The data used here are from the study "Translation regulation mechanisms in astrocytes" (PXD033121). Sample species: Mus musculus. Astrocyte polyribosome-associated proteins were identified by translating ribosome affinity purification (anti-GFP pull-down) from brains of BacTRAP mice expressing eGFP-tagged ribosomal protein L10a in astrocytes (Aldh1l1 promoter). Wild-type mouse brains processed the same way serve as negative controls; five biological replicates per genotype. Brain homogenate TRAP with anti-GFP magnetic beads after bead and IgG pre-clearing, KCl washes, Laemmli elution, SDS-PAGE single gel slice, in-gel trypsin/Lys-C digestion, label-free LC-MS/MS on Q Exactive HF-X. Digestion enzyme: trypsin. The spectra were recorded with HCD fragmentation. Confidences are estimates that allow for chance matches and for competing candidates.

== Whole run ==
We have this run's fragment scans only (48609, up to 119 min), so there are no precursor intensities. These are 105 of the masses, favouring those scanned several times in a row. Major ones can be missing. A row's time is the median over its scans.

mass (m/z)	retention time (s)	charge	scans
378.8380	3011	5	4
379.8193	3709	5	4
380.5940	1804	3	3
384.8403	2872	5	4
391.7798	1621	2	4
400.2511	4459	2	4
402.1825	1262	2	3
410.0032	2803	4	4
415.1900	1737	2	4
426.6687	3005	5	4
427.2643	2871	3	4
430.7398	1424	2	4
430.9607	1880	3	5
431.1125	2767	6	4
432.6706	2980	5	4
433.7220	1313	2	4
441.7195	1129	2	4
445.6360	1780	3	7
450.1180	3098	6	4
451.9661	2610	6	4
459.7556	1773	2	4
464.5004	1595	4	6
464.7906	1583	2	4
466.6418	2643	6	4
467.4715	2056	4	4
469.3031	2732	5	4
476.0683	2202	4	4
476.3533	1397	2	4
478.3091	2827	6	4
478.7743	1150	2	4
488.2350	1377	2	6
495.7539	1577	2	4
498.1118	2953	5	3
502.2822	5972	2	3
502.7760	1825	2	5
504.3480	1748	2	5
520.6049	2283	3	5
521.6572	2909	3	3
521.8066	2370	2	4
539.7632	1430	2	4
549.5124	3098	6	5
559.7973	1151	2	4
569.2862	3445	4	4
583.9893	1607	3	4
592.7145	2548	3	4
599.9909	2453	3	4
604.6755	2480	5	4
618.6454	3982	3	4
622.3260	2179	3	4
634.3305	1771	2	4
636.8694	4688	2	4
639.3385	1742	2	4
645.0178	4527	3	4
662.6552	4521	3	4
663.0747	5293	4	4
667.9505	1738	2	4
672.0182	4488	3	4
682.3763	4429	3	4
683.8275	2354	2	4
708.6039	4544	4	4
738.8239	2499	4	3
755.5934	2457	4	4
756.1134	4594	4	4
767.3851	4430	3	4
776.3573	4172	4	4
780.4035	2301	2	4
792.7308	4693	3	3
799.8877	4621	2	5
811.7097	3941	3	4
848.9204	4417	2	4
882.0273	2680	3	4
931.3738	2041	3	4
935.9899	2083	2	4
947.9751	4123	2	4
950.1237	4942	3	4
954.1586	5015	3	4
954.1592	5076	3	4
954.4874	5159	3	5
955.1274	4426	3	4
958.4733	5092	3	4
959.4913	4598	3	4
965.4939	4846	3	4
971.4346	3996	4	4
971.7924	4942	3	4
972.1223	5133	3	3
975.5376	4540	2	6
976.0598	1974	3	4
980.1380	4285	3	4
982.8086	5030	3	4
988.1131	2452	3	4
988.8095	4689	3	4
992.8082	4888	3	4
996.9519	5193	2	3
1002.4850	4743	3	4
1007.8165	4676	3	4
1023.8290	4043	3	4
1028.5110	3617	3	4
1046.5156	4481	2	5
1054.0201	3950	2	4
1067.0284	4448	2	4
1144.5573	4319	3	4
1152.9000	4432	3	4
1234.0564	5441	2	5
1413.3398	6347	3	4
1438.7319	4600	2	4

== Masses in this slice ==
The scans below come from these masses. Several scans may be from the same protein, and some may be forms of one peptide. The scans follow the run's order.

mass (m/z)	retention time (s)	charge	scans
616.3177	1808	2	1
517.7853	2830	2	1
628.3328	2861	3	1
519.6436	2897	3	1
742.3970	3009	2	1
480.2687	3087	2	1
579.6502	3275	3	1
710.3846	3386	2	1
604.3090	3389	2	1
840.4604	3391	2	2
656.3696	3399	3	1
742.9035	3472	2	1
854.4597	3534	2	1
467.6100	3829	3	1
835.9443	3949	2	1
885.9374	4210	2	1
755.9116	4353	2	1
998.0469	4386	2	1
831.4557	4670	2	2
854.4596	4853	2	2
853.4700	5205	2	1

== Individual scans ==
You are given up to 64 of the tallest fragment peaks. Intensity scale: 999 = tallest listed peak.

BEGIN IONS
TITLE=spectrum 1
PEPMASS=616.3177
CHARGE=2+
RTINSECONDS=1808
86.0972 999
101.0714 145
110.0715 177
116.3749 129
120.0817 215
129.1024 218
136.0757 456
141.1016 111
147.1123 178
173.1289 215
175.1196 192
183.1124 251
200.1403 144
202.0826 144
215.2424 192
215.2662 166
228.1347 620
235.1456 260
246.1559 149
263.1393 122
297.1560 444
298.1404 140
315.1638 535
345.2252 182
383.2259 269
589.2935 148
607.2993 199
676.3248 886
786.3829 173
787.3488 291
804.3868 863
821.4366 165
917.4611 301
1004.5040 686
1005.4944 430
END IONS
Putative peptide: QSVIQQSAQDK
How sure: 85%
Labelled peaks:
y1: 147.1123
y6: 676.3248
y7: 804.3868
y8: 917.4611
b3: 315.1638
y1-H2O: 129.1024
y7-H2O: 786.3829
y7-NH3: 787.3488
b3-H2O: 297.1560
b3-NH3: 298.1404
a1: 101.0714
L/I immonium: 86.0972

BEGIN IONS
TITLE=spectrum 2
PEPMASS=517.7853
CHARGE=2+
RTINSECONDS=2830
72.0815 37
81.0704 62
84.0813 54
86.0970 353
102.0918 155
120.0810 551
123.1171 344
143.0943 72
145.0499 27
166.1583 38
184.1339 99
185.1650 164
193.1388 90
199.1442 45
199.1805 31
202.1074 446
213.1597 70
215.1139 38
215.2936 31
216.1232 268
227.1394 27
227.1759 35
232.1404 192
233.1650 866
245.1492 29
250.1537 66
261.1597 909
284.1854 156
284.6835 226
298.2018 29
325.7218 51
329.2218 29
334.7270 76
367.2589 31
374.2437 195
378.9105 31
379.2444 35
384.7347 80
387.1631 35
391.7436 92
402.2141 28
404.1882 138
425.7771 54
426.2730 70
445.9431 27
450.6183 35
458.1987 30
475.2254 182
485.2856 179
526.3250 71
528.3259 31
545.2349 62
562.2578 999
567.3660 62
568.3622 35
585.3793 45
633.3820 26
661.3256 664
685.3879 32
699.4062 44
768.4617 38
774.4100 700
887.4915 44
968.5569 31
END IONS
Putative peptide: none found

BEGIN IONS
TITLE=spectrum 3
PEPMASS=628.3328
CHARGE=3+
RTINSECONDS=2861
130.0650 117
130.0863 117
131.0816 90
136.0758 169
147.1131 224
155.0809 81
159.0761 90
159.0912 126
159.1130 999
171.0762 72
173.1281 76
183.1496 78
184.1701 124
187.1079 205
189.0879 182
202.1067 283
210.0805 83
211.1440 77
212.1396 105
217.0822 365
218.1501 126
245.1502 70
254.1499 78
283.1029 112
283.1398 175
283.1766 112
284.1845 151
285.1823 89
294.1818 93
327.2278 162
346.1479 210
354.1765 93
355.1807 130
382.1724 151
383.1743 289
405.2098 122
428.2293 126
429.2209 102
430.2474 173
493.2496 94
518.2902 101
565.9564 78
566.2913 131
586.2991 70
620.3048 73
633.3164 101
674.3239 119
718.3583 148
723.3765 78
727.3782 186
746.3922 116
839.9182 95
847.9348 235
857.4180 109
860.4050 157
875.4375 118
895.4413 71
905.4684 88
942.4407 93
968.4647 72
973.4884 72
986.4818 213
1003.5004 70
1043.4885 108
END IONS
Putative peptide: [Delta:H(2)C(2)]-AGKFPSLLTHNENMVAK
How sure: 85%
Protein: Large ribosomal subunit protein uL1 (Rpl10a, P53026)
Labelled peaks:
y1: 147.1131
y2: 218.1501
y3++: 159.1130
y8: 942.4407
y9: 1043.4885
y13++: 727.3782
b2: 155.0809
b3: 283.1766
b4: 430.2474
b13++: 718.3583
y1-NH3: 130.0863
y6-NH3: 674.3239

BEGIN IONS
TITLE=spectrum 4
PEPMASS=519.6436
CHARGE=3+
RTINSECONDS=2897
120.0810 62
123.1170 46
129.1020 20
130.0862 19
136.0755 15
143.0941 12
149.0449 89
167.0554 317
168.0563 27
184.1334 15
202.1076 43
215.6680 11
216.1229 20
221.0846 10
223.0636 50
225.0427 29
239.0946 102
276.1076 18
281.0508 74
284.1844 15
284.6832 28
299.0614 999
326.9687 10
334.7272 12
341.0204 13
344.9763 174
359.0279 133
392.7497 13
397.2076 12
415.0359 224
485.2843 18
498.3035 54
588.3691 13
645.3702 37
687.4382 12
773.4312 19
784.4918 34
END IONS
Putative peptide: RDLLFQPVAELKK
How sure: 90%
Protein: ATP-dependent 6-phosphofructokinase, platelet type (Pfkp, Q9WUA3)
Labelled peaks:
y5: 588.3691
y6: 687.4382
y7: 784.4918
y7++: 392.7497
b4: 498.3035
b5: 645.3702
b6: 773.4312
b8++: 485.2843
y1-H2O: 129.1020
y1-NH3: 130.0862
F immonium: 120.0810

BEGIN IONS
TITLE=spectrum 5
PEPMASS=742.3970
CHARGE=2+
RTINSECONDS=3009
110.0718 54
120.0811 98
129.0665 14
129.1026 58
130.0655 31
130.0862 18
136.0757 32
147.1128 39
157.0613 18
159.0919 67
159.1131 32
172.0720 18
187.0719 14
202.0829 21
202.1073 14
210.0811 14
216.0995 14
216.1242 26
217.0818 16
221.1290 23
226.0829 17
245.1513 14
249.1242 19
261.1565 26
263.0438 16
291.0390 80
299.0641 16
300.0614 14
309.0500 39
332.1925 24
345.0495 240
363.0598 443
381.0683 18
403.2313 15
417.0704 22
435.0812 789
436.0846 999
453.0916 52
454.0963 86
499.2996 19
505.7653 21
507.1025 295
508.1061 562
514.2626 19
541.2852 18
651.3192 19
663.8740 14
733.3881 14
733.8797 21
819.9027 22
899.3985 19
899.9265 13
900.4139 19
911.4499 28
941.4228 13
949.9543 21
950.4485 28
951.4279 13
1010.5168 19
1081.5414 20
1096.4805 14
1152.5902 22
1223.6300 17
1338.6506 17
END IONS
Putative peptide: [Acetyl]-DLDRIAGQVAAANK
How sure: 30%
Protein: Small ribosomal subunit protein eS19 (Rps19, Q9CZX8), if the peptide is right
Labelled peaks:
y1: 147.1128
y2: 261.1565
y3: 332.1925
y4: 403.2313
y13++: 663.8740
b8: 911.4499
b9: 1010.5168
b9++: 505.7653
b10++: 541.2852
b11: 1152.5902
b12: 1223.6300
y1-H2O: 129.1026
y1-NH3: 130.0862
precursor-H2O++: 733.3881
precursor-NH3++: 733.8797

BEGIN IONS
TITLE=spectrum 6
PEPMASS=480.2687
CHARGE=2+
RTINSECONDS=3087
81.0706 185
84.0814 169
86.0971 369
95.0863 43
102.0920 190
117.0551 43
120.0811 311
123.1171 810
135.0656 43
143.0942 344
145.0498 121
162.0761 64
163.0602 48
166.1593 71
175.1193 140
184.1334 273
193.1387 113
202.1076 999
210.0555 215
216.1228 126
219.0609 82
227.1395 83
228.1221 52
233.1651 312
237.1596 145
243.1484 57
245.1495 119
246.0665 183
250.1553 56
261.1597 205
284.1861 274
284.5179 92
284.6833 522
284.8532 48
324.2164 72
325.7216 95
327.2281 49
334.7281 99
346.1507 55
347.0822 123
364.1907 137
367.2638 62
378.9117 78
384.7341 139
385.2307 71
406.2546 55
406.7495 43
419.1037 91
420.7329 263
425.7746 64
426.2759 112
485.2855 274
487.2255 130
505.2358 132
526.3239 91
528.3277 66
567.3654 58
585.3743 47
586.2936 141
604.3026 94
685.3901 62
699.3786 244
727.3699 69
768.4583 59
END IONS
Putative peptide: none found

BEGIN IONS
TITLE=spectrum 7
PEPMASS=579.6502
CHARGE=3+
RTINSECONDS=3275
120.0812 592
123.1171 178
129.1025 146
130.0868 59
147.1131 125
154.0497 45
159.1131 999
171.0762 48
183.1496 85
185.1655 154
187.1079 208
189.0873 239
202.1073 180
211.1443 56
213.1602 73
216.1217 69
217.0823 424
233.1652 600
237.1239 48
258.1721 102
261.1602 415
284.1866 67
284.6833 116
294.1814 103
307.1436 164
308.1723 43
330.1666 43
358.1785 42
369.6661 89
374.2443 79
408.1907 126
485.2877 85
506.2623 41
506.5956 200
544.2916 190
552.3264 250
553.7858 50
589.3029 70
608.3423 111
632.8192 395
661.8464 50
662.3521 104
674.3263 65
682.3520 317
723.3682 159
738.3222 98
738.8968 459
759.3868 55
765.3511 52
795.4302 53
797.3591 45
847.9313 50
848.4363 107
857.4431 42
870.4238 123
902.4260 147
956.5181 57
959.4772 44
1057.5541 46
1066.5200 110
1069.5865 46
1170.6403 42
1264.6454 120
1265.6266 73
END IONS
Putative peptide: FLLVSAGD[Carbamidomethyl]RVTITC[Carbamidomethyl]K
How sure: 65%
Protein: Immunoglobulin kappa variable 6-32 (Igkv6-32, A0A140T8N9), if the peptide is right
Labelled peaks:
y1: 147.1131
y2: 307.1436
y3: 408.1907
y9++: 553.7858
y10++: 589.3029
y11++: 632.8192
y12++: 682.3520
y13++: 738.8968
b2: 261.1602
b3: 374.2443
y1-H2O: 129.1025
y1-NH3: 130.0868
a2: 233.1652
F immonium: 120.0812

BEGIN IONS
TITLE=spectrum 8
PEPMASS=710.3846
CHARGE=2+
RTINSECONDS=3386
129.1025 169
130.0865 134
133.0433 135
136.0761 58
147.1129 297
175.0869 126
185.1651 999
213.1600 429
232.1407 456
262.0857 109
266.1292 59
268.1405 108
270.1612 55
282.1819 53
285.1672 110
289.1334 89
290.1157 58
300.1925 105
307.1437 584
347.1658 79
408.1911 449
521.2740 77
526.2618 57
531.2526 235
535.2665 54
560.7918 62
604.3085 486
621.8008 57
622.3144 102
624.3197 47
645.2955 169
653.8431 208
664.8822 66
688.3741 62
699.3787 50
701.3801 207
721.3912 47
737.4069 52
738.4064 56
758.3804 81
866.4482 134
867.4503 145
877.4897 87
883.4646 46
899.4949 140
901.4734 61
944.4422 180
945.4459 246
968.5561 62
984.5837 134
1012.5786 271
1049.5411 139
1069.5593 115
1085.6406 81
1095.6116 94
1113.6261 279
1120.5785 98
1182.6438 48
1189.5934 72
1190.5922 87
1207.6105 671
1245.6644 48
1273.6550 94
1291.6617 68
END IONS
Putative peptide: LVSAGDRVTITC[Carbamidomethyl]K
How sure: 99%
Protein: Immunoglobulin kappa variable 6-32 (Igkv6-32, A0A140T8N9)
Labelled peaks:
y1: 147.1129
y2: 307.1437
y3: 408.1911
y4: 521.2740
y6: 721.3912
y7: 877.4897
y9: 1049.5411
y10: 1120.5785
y10++: 560.7918
y11: 1207.6105
y11++: 604.3085
y12++: 653.8431
b2: 213.1600
b3: 300.1925
b7: 699.3787
b9: 899.4949
b10: 1012.5786
b11: 1113.6261
b12: 1273.6550
y1-H2O: 129.1025
y1-NH3: 130.0865
y2-H2O: 289.1334
y2-NH3: 290.1157
y11-H2O: 1189.5934
y11-NH3: 1190.5922
b3-H2O: 282.1819
b11-H2O: 1095.6116
a2: 185.1651
a10: 984.5837
a12: 1245.6644
precursor-H2O++: 701.3801
internal-TC[Carbamidomethyl]: 262.0857
C(cam) immonium: 133.0433

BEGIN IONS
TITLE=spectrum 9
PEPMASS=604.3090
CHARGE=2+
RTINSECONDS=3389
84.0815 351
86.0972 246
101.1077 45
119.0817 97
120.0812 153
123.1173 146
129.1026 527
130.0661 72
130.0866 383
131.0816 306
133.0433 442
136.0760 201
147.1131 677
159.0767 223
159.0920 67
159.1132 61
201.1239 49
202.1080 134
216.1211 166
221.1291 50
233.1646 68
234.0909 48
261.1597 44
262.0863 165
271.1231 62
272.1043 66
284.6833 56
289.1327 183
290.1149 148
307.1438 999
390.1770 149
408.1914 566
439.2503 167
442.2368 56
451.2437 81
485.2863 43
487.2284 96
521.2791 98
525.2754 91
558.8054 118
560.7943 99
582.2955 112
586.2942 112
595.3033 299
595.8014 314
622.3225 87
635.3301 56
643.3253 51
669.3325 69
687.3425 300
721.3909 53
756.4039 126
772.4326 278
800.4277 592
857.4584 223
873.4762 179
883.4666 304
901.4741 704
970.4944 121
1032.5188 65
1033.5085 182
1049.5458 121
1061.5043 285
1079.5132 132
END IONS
Against scan 8, this peptide measures about 212.15 Da lighter. The peaks in common include scan 8's y1, y2, y3, y4, y6, y9 and y10++. Shifted by that mass: that scan's b7 to 487.2284 (b5 here), b9 to 687.3425 (b7 here), b10 to 800.4277 (b8 here), b11 to 901.4741 (b9 here), b12 to 1061.5043 (b10 here).
Putative peptide: SAGDRVTITC[Carbamidomethyl]K
How sure: 99%
Protein: Immunoglobulin kappa variable 6-32 (Igkv6-32, A0A140T8N9)
Labelled peaks:
y1: 147.1131
y2: 307.1438
y3: 408.1914
y4: 521.2791
y5: 622.3225
y6: 721.3909
y7++: 439.2503
y9: 1049.5458
y9++: 525.2754
y10++: 560.7943
b2: 159.0767
b5: 487.2284
b6: 586.2942
b7: 687.3425
b8: 800.4277
b9: 901.4741
b9++: 451.2437
b10: 1061.5043
y1-H2O: 129.1026
y1-NH3: 130.0866
y2-H2O: 289.1327
y2-NH3: 290.1149
y3-H2O: 390.1770
y9-NH3: 1032.5188
b7-H2O: 669.3325
b9-H2O: 883.4666
b9-H2O++: 442.2368
a2: 131.0816
a8: 772.4326
a9: 873.4762
a10: 1033.5085
precursor-H2O++: 595.3033
precursor-NH3++: 595.8014
internal-VT: 201.1239
internal-TC[Carbamidomethyl]-CO: 234.0909
internal-TC[Carbamidomethyl]: 262.0863
K-NH3 immonium: 84.0815
L/I immonium: 86.0972
K immonium: 101.1077
C(cam) immonium: 133.0433

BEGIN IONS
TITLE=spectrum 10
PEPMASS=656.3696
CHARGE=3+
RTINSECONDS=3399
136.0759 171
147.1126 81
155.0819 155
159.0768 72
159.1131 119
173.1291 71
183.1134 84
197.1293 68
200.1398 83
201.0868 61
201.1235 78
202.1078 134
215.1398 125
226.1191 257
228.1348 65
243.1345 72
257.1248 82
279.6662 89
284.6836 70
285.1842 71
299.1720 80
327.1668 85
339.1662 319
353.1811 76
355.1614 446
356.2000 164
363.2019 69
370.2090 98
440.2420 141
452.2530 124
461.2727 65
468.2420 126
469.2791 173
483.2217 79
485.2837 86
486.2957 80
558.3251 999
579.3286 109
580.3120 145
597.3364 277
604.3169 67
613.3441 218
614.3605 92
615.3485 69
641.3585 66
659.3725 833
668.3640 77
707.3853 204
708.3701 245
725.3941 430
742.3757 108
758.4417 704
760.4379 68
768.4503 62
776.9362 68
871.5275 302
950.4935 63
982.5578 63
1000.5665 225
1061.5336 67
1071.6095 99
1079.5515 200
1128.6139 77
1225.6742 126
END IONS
Putative peptide: QVQLQQSGAELVKPGASVK
How sure: 90%
Protein: Immunoglobulin heavy variable 1-62-2 (Ighv1-62-2, A0A0A6YXZ4)
Labelled peaks:
y1: 147.1126
y5: 461.2727
y6: 558.3251
y6++: 279.6662
b2: 228.1348
b4: 469.2791
b5: 597.3364
b6: 725.3941
y13-NH3: 1225.6742
y13-NH3++: 613.3441
b3-NH3: 339.1662
b4-NH3: 452.2530
b5-H2O: 579.3286
b5-NH3: 580.3120
b6-H2O: 707.3853
b6-NH3: 708.3701
a2: 200.1398
internal-PGA: 226.1191
internal-QLQ: 370.2090

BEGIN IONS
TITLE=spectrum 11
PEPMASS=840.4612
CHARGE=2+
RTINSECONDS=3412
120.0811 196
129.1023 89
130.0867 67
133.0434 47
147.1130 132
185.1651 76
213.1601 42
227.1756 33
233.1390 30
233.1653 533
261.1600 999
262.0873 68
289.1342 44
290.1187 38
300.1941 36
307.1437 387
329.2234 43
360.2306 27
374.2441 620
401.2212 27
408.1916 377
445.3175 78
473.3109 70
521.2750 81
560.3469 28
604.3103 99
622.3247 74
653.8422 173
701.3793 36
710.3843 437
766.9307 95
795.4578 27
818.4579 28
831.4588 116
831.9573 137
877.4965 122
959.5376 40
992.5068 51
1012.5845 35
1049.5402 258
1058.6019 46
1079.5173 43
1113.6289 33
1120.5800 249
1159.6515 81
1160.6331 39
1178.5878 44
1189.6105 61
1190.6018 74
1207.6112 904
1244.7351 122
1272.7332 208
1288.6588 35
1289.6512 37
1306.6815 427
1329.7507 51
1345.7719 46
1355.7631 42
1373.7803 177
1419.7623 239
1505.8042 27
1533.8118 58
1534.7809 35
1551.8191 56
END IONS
Relative to scan 8, the neutral mass is about 260.15 Da heavier. Recurring here: that scan's y3, y4, y7, y9, y10, y11, y11++ and y12++. Moved by the same mass: that scan's b2 to 473.3109 (b4 here), b3 to 560.3469 (b5 here), b7 to 959.5376 (b9 here), b9 to 1159.6515 (b11 here), b10 to 1272.7332 (b12 here).
Putative peptide: FLLVSAGDRVTITC[Carbamidomethyl]K
How sure: 99%
Protein: Immunoglobulin kappa variable 6-32 (Igkv6-32, A0A140T8N9)
Labelled peaks:
y1: 147.1130
y2: 307.1437
y3: 408.1916
y4: 521.2750
y5: 622.3247
y7: 877.4965
y9: 1049.5402
y10: 1120.5800
y11: 1207.6112
y11++: 604.3103
y12: 1306.6815
y12++: 653.8422
y13: 1419.7623
y13++: 710.3843
y14++: 766.9307
b2: 261.1600
b3: 374.2441
b4: 473.3109
b5: 560.3469
b9: 959.5376
b10: 1058.6019
b11: 1159.6515
b12: 1272.7332
b13: 1373.7803
b14: 1533.8118
y1-H2O: 129.1023
y1-NH3: 130.0867
y2-H2O: 289.1342
y2-NH3: 290.1187
y11-H2O: 1189.6105
y12-H2O: 1288.6588
y12-NH3: 1289.6512
y13-H2O++: 701.3793
b13-H2O: 1355.7631
a2: 233.1653
a4: 445.3175
a12: 1244.7351
precursor-H2O++: 831.4588
internal-LV-CO: 185.1651
internal-LV: 213.1601
internal-LL: 227.1756
internal-TC[Carbamidomethyl]: 262.0873
internal-LVS: 300.1941
F immonium: 120.0811
C(cam) immonium: 133.0434
precursor-H2O++ 13C: 831.9573

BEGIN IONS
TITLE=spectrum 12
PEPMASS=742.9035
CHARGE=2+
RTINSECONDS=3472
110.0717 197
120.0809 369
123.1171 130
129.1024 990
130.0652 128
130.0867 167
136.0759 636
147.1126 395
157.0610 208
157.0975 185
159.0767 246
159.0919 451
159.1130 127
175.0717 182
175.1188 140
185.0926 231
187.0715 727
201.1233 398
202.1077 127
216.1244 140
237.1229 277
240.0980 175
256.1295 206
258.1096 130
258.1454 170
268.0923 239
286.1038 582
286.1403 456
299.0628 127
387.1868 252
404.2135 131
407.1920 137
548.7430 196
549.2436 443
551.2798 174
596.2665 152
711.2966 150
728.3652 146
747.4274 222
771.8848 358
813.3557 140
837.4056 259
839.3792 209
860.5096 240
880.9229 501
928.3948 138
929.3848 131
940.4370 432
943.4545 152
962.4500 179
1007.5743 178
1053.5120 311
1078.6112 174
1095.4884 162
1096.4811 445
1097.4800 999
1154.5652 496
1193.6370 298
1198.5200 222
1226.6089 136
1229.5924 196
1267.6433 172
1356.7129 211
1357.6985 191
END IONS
Putative peptide: KYDAFLASESLIK
How sure: 99%
Protein: Large ribosomal subunit protein uL1 (Rpl10a, P53026)
Labelled peaks:
y1: 147.1126
y7: 747.4274
y8: 860.5096
y9: 1007.5743
y10: 1078.6112
y11: 1193.6370
y12: 1356.7129
b3: 407.1920
y1-H2O: 129.1024
y1-NH3: 130.0867
b10-NH3: 1095.4884
F immonium: 120.0809
Y immonium: 136.0759

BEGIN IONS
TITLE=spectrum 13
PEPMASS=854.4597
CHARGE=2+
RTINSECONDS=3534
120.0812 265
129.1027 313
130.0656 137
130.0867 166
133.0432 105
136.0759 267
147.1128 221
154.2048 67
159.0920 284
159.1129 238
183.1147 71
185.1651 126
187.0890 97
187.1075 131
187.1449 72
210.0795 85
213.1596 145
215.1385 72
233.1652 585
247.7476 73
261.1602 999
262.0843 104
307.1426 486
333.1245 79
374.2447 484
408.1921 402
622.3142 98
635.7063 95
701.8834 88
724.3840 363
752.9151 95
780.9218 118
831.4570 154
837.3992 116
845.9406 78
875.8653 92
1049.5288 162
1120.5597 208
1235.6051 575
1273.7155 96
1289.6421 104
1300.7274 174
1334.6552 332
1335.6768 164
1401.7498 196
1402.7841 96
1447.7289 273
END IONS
Compared with scan 11, the neutral mass is about 28.00 Da heavier. Recurring here: that scan's b2, b3, y1, y2, y3, y5, y9 and y10. Shifted by that mass: scan 11's b12 to 1300.7274, b13 to 1401.7498, y11 to 1235.6051, y12 to 1334.6552, y13 to 1447.7289.
Putative peptide: FLLVS[Formyl]AGDRVTITC[Carbamidomethyl]K
How sure: 90%
Protein: Immunoglobulin kappa variable 6-32 (Igkv6-32, A0A140T8N9)
Labelled peaks:
y1: 147.1128
y2: 307.1426
y3: 408.1921
y5: 622.3142
y9: 1049.5288
y10: 1120.5597
y11: 1235.6051
y12: 1334.6552
y13: 1447.7289
y13++: 724.3840
y14++: 780.9218
b2: 261.1602
b3: 374.2447
b12: 1300.7274
b13: 1401.7498
y1-H2O: 129.1027
y1-NH3: 130.0867
a2: 233.1652
precursor-NH3++: 845.9406
internal-LV-CO: 185.1651
internal-TI-CO: 187.1449
internal-LV: 213.1596
internal-TI: 215.1385
internal-TC[Carbamidomethyl]: 262.0843
F immonium: 120.0812
C(cam) immonium: 133.0432

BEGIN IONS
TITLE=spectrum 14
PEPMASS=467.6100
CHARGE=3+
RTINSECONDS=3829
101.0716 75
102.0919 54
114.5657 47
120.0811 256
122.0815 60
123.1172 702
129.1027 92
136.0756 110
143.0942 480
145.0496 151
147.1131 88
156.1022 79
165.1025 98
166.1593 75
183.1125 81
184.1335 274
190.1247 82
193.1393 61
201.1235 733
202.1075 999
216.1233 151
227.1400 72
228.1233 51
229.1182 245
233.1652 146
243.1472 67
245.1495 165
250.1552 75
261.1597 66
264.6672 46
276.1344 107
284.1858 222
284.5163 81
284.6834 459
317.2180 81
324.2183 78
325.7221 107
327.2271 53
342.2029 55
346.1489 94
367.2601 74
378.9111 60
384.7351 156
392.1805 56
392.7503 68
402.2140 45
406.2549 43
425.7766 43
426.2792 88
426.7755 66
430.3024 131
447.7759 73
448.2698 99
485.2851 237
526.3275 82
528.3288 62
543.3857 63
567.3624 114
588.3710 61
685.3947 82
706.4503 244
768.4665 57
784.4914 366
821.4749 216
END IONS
Compared with scan 4, this peptide measures about 156.10 Da lighter. Recurring here: that scan's y5, y7 and y7++. Shifted by that mass: that scan's b4 to 342.2029 (b3 here).
Putative peptide: DLLFQPVAELKK
How sure: 90%
Protein: ATP-dependent 6-phosphofructokinase, platelet type (Pfkp, Q9WUA3)
Labelled peaks:
y1: 147.1131
y5: 588.3710
y7: 784.4914
y7++: 392.7503
b2: 229.1182
b3: 342.2029
y1-H2O: 129.1027
y8-H2O++: 447.7759
y8-NH3++: 448.2698
a2: 201.1235
Q immonium: 101.0716
F immonium: 120.0811
Apparently also in the isolation window: LDYILGLK, charge 2, m/z 467.78; its peaks: y3 317.2180, b3 392.1805, y4 430.3024, y5 543.3857, y6 706.4503, y7 821.4749

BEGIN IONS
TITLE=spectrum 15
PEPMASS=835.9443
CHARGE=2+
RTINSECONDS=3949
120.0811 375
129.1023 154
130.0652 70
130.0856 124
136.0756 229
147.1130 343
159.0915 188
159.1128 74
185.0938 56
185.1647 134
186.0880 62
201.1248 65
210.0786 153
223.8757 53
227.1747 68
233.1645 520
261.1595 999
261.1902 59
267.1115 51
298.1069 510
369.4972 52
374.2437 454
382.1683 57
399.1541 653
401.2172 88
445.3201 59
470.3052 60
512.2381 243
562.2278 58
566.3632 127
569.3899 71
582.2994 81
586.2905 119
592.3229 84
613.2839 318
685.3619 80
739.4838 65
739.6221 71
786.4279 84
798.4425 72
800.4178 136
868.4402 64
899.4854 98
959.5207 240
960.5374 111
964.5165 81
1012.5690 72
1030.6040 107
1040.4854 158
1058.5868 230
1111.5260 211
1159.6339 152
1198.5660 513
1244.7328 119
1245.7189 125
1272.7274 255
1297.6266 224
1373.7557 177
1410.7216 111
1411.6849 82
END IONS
Relative to scan 11, this peptide measures about 9.03 Da lighter. Shared peaks include scan 11's b2, b3, b9, b10, b11, b12, b13 and y1. Moved by the same mass: scan 11's y2 to 298.1069, y3 to 399.1541, y4 to 512.2381, y5 to 613.2839, y9 to 1040.4854.
Putative peptide: FLLVSAGDRVTITC[Trioxidation]K
How sure: 90%
Protein: Immunoglobulin kappa variable 6-32 (Igkv6-32, A0A140T8N9)
Labelled peaks:
y1: 147.1130
y2: 298.1069
y3: 399.1541
y4: 512.2381
y5: 613.2839
y7: 868.4402
y9: 1040.4854
y10: 1111.5260
y11: 1198.5660
y12: 1297.6266
y13: 1410.7216
b2: 261.1595
b3: 374.2437
b9: 959.5207
b10: 1058.5868
b11: 1159.6339
b12: 1272.7274
b13: 1373.7557
y1-H2O: 129.1023
y1-NH3: 130.0856
a2: 233.1645
a10: 1030.6040
a12: 1244.7328
internal-LL: 227.1747
internal-RVTI: 470.3052
F immonium: 120.0811

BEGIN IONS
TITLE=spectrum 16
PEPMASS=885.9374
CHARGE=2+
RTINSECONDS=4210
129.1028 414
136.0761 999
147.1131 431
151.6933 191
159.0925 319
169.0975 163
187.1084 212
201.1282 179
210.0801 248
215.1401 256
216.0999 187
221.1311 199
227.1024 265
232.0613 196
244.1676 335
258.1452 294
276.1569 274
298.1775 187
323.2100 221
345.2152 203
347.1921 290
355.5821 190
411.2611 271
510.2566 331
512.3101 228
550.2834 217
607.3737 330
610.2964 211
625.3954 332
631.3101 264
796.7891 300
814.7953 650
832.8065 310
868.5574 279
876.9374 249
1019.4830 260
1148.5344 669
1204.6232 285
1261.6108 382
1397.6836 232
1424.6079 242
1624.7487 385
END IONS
Putative peptide: [Acetyl]-RFGFPEGSVELYAEK
How sure: 45%
Protein: Small ribosomal subunit protein uS3 (Rps3, P62908), if the peptide is right
Labelled peaks:
y1: 147.1131
y2: 276.1569
y3: 347.1921
y4: 510.2566
b4: 550.2834
b9: 1019.4830
b10: 1148.5344
b11: 1261.6108
b11++: 631.3101
b14: 1624.7487
y1-H2O: 129.1028
y2-H2O: 258.1452
precursor-H2O++: 876.9374
Y immonium: 136.0761

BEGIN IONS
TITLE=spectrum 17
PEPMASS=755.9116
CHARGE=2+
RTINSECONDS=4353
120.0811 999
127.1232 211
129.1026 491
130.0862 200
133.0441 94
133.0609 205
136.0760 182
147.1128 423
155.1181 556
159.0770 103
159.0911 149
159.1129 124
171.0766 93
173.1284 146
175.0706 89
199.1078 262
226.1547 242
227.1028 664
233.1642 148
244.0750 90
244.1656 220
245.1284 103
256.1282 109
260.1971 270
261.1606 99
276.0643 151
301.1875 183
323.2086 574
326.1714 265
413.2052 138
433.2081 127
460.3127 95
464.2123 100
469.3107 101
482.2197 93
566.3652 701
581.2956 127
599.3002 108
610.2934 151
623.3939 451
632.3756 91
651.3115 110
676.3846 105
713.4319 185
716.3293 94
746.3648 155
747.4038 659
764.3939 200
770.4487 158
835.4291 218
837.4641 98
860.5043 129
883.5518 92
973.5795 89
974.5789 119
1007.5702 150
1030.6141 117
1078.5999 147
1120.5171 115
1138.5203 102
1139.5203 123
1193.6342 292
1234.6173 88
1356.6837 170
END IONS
Relative to scan 12, the neutral mass is about 26.02 Da heavier. The peaks in common include that scan's y1, y8, y9, y10, y11 and y12. Shifted by that mass: scan 12's b3 to 433.2081.
Putative peptide: [Delta:H(2)C(2)]-KYDAFLASESLIK
How sure: 85%
Protein: Large ribosomal subunit protein uL1 (Rpl10a, P53026)
Labelled peaks:
y1: 147.1128
y2: 260.1971
y4: 460.3127
y6: 676.3846
y8: 860.5043
y9: 1007.5702
y10: 1078.5999
y11: 1193.6342
y12: 1356.6837
b1: 155.1181
b3: 433.2081
b5: 651.3115
b6: 764.3939
b7: 835.4291
b10: 1138.5203
y1-H2O: 129.1026
y1-NH3: 130.0862
b10-H2O: 1120.5171
b11-NH3: 1234.6173
a1: 127.1232
precursor-NH3++: 747.4038
internal-AS: 159.0770
internal-FL-CO: 233.1642
internal-FL: 261.1606
F immonium: 120.0811
Y immonium: 136.0760
b10 13C: 1139.5203

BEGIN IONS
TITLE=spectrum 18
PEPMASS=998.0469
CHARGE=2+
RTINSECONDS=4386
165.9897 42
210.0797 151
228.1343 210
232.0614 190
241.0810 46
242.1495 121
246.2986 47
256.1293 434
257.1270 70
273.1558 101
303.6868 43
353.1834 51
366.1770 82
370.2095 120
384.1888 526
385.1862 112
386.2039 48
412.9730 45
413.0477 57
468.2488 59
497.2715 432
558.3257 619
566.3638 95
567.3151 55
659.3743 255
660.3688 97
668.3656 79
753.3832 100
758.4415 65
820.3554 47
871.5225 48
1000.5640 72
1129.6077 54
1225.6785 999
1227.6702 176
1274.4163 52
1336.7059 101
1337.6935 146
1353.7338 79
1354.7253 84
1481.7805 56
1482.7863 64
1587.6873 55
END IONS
Putative peptide: [Formyl]-QVQLQQSGAELVKPGASVK
How sure: 40%
Protein: Immunoglobulin heavy variable 1-62-2 (Ighv1-62-2, A0A0A6YXZ4), if the peptide is right
Labelled peaks:
y6: 558.3257
b2: 256.1293
b3: 384.1888
b4: 497.2715
b6: 753.3832
y13-NH3: 1225.6785
y14-NH3: 1353.7338
b3-H2O: 366.1770
a2: 228.1343
internal-QL: 242.1495
internal-QQ: 257.1270
internal-QLQ: 370.2095
y14-NH3 13C: 1354.7253

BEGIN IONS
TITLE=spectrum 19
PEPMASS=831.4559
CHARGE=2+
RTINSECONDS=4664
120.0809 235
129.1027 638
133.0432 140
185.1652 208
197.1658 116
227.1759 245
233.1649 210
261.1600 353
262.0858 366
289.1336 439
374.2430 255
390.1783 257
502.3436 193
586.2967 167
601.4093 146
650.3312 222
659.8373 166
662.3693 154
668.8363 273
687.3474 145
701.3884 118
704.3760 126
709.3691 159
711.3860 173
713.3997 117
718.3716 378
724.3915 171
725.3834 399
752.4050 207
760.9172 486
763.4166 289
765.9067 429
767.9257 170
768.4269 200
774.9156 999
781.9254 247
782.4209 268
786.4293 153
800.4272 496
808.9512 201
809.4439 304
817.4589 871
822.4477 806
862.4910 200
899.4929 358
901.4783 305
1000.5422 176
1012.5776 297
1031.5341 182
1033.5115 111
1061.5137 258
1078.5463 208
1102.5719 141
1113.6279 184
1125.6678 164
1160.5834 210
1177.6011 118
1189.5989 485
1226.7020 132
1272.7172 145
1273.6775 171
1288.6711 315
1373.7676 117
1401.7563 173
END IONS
Putative peptide: no reliable match

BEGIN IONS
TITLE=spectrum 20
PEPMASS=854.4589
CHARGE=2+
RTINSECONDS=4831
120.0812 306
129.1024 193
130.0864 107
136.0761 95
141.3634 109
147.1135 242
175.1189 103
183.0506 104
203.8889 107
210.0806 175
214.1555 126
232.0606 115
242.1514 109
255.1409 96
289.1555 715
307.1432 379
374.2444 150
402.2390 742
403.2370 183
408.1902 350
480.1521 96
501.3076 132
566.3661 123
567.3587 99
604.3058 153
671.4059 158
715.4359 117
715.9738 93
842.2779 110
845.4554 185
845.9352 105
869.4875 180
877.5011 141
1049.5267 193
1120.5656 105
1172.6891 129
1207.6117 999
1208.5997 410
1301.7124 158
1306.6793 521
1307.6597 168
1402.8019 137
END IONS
Same precursor as scan 13, but 22 min later. A modification may sit on another residue here, which would move the fragments between the two sites. Shared peaks include that scan's y1, y2, y3, y9 and y10.
Putative peptide: [Formyl]-FLLVSAGDRVTITC[Carbamidomethyl]K
How sure: 90%
Protein: Immunoglobulin kappa variable 6-32 (Igkv6-32, A0A140T8N9)
Labelled peaks:
y1: 147.1135
y2: 307.1432
y3: 408.1902
y7: 877.5011
y9: 1049.5267
y10: 1120.5656
y11: 1207.6117
y11++: 604.3058
y12: 1306.6793
b2: 289.1555
b3: 402.2390
b4: 501.3076
y1-H2O: 129.1024
y1-NH3: 130.0864
a3: 374.2444
precursor-H2O++: 845.4554
precursor-NH3++: 845.9352
F immonium: 120.0812

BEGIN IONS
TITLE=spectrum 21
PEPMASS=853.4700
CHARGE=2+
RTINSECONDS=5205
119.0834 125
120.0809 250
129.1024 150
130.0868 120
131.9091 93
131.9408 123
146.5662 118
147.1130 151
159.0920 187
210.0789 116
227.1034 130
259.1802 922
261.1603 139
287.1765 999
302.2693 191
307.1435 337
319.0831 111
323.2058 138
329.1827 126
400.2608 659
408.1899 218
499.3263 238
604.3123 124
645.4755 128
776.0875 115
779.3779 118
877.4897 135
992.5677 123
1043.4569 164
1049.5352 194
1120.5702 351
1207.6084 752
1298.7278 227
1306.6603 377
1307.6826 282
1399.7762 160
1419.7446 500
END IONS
Against scan 11, this peptide measures about 26.02 Da heavier. Shared peaks include scan 11's y3, y7, y9, y10, y11, y11++, y12 and y13. Moved by the same mass: scan 11's b2 to 287.1765, b3 to 400.2608, b4 to 499.3263, b12 to 1298.7278, b13 to 1399.7762.
Putative peptide: [Delta:H(2)C(2)]-FLLVSAGDRVTITC[Carbamidomethyl]K
How sure: 85%
Protein: Immunoglobulin kappa variable 6-32 (Igkv6-32, A0A140T8N9)
Labelled peaks:
y1: 147.1130
y2: 307.1435
y3: 408.1899
y7: 877.4897
y9: 1049.5352
y10: 1120.5702
y11: 1207.6084
y11++: 604.3123
y12: 1306.6603
y13: 1419.7446
b2: 287.1765
b3: 400.2608
b4: 499.3263
b12: 1298.7278
b13: 1399.7762
y1-H2O: 129.1024
y1-NH3: 130.0868
a2: 259.1802
F immonium: 120.0809

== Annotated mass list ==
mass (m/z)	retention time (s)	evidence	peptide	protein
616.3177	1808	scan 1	QSVIQQSAQDK	-
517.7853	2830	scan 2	no label	-
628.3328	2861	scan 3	[Delta:H(2)C(2)]-AGKFPSLLTHNENMVAK	Rpl10a
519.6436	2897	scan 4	RDLLFQPVAELKK	Pfkp
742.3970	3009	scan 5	[Acetyl]-DLDRIAGQVAAANK (only a guess)	Rps19, if the peptide is right
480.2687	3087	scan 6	no label	-
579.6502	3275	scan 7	FLLVSAGD[Carbamidomethyl]RVTITC[Carbamidomethyl]K (uncertain)	Igkv6-32, if the peptide is right
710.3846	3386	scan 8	LVSAGDRVTITC[Carbamidomethyl]K	Igkv6-32
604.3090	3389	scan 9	SAGDRVTITC[Carbamidomethyl]K	Igkv6-32
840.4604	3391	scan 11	FLLVSAGDRVTITC[Carbamidomethyl]K	Igkv6-32
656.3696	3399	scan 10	QVQLQQSGAELVKPGASVK	Ighv1-62-2
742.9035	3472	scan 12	KYDAFLASESLIK	Rpl10a
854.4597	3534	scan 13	FLLVS[Formyl]AGDRVTITC[Carbamidomethyl]K	Igkv6-32
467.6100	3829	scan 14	DLLFQPVAELKK	Pfkp
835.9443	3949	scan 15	FLLVSAGDRVTITC[Trioxidation]K	Igkv6-32
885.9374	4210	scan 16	[Acetyl]-RFGFPEGSVELYAEK (only a guess)	Rps3, if the peptide is right
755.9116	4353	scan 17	[Delta:H(2)C(2)]-KYDAFLASESLIK	Rpl10a
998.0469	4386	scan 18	[Formyl]-QVQLQQSGAELVKPGASVK (only a guess)	Ighv1-62-2, if the peptide is right
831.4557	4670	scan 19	no label	-
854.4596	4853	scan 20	[Formyl]-FLLVSAGDRVTITC[Carbamidomethyl]K	Igkv6-32
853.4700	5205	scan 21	[Delta:H(2)C(2)]-FLLVSAGDRVTITC[Carbamidomethyl]K	Igkv6-32

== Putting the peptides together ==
- Scans 3, 12 and 17: 2 peptides of Large ribosomal subunit protein uL1 (Rpl10a, P53026). These scans cover residues 106-118 and 131-147 of its 217 residues.
- Scans 4 and 14: 2 peptides of ATP-dependent 6-phosphofructokinase, platelet type (Pfkp, Q9WUA3). These scans cover residues 724-736 of its 784 residues.
- Scans 8, 9, 11, 13, 15, 20 and 21: 3 peptides of Immunoglobulin kappa variable 6-32 (Igkv6-32, A0A140T8N9). These scans cover residues 30-44 of its 115 residues. Scan 7 may belong here too.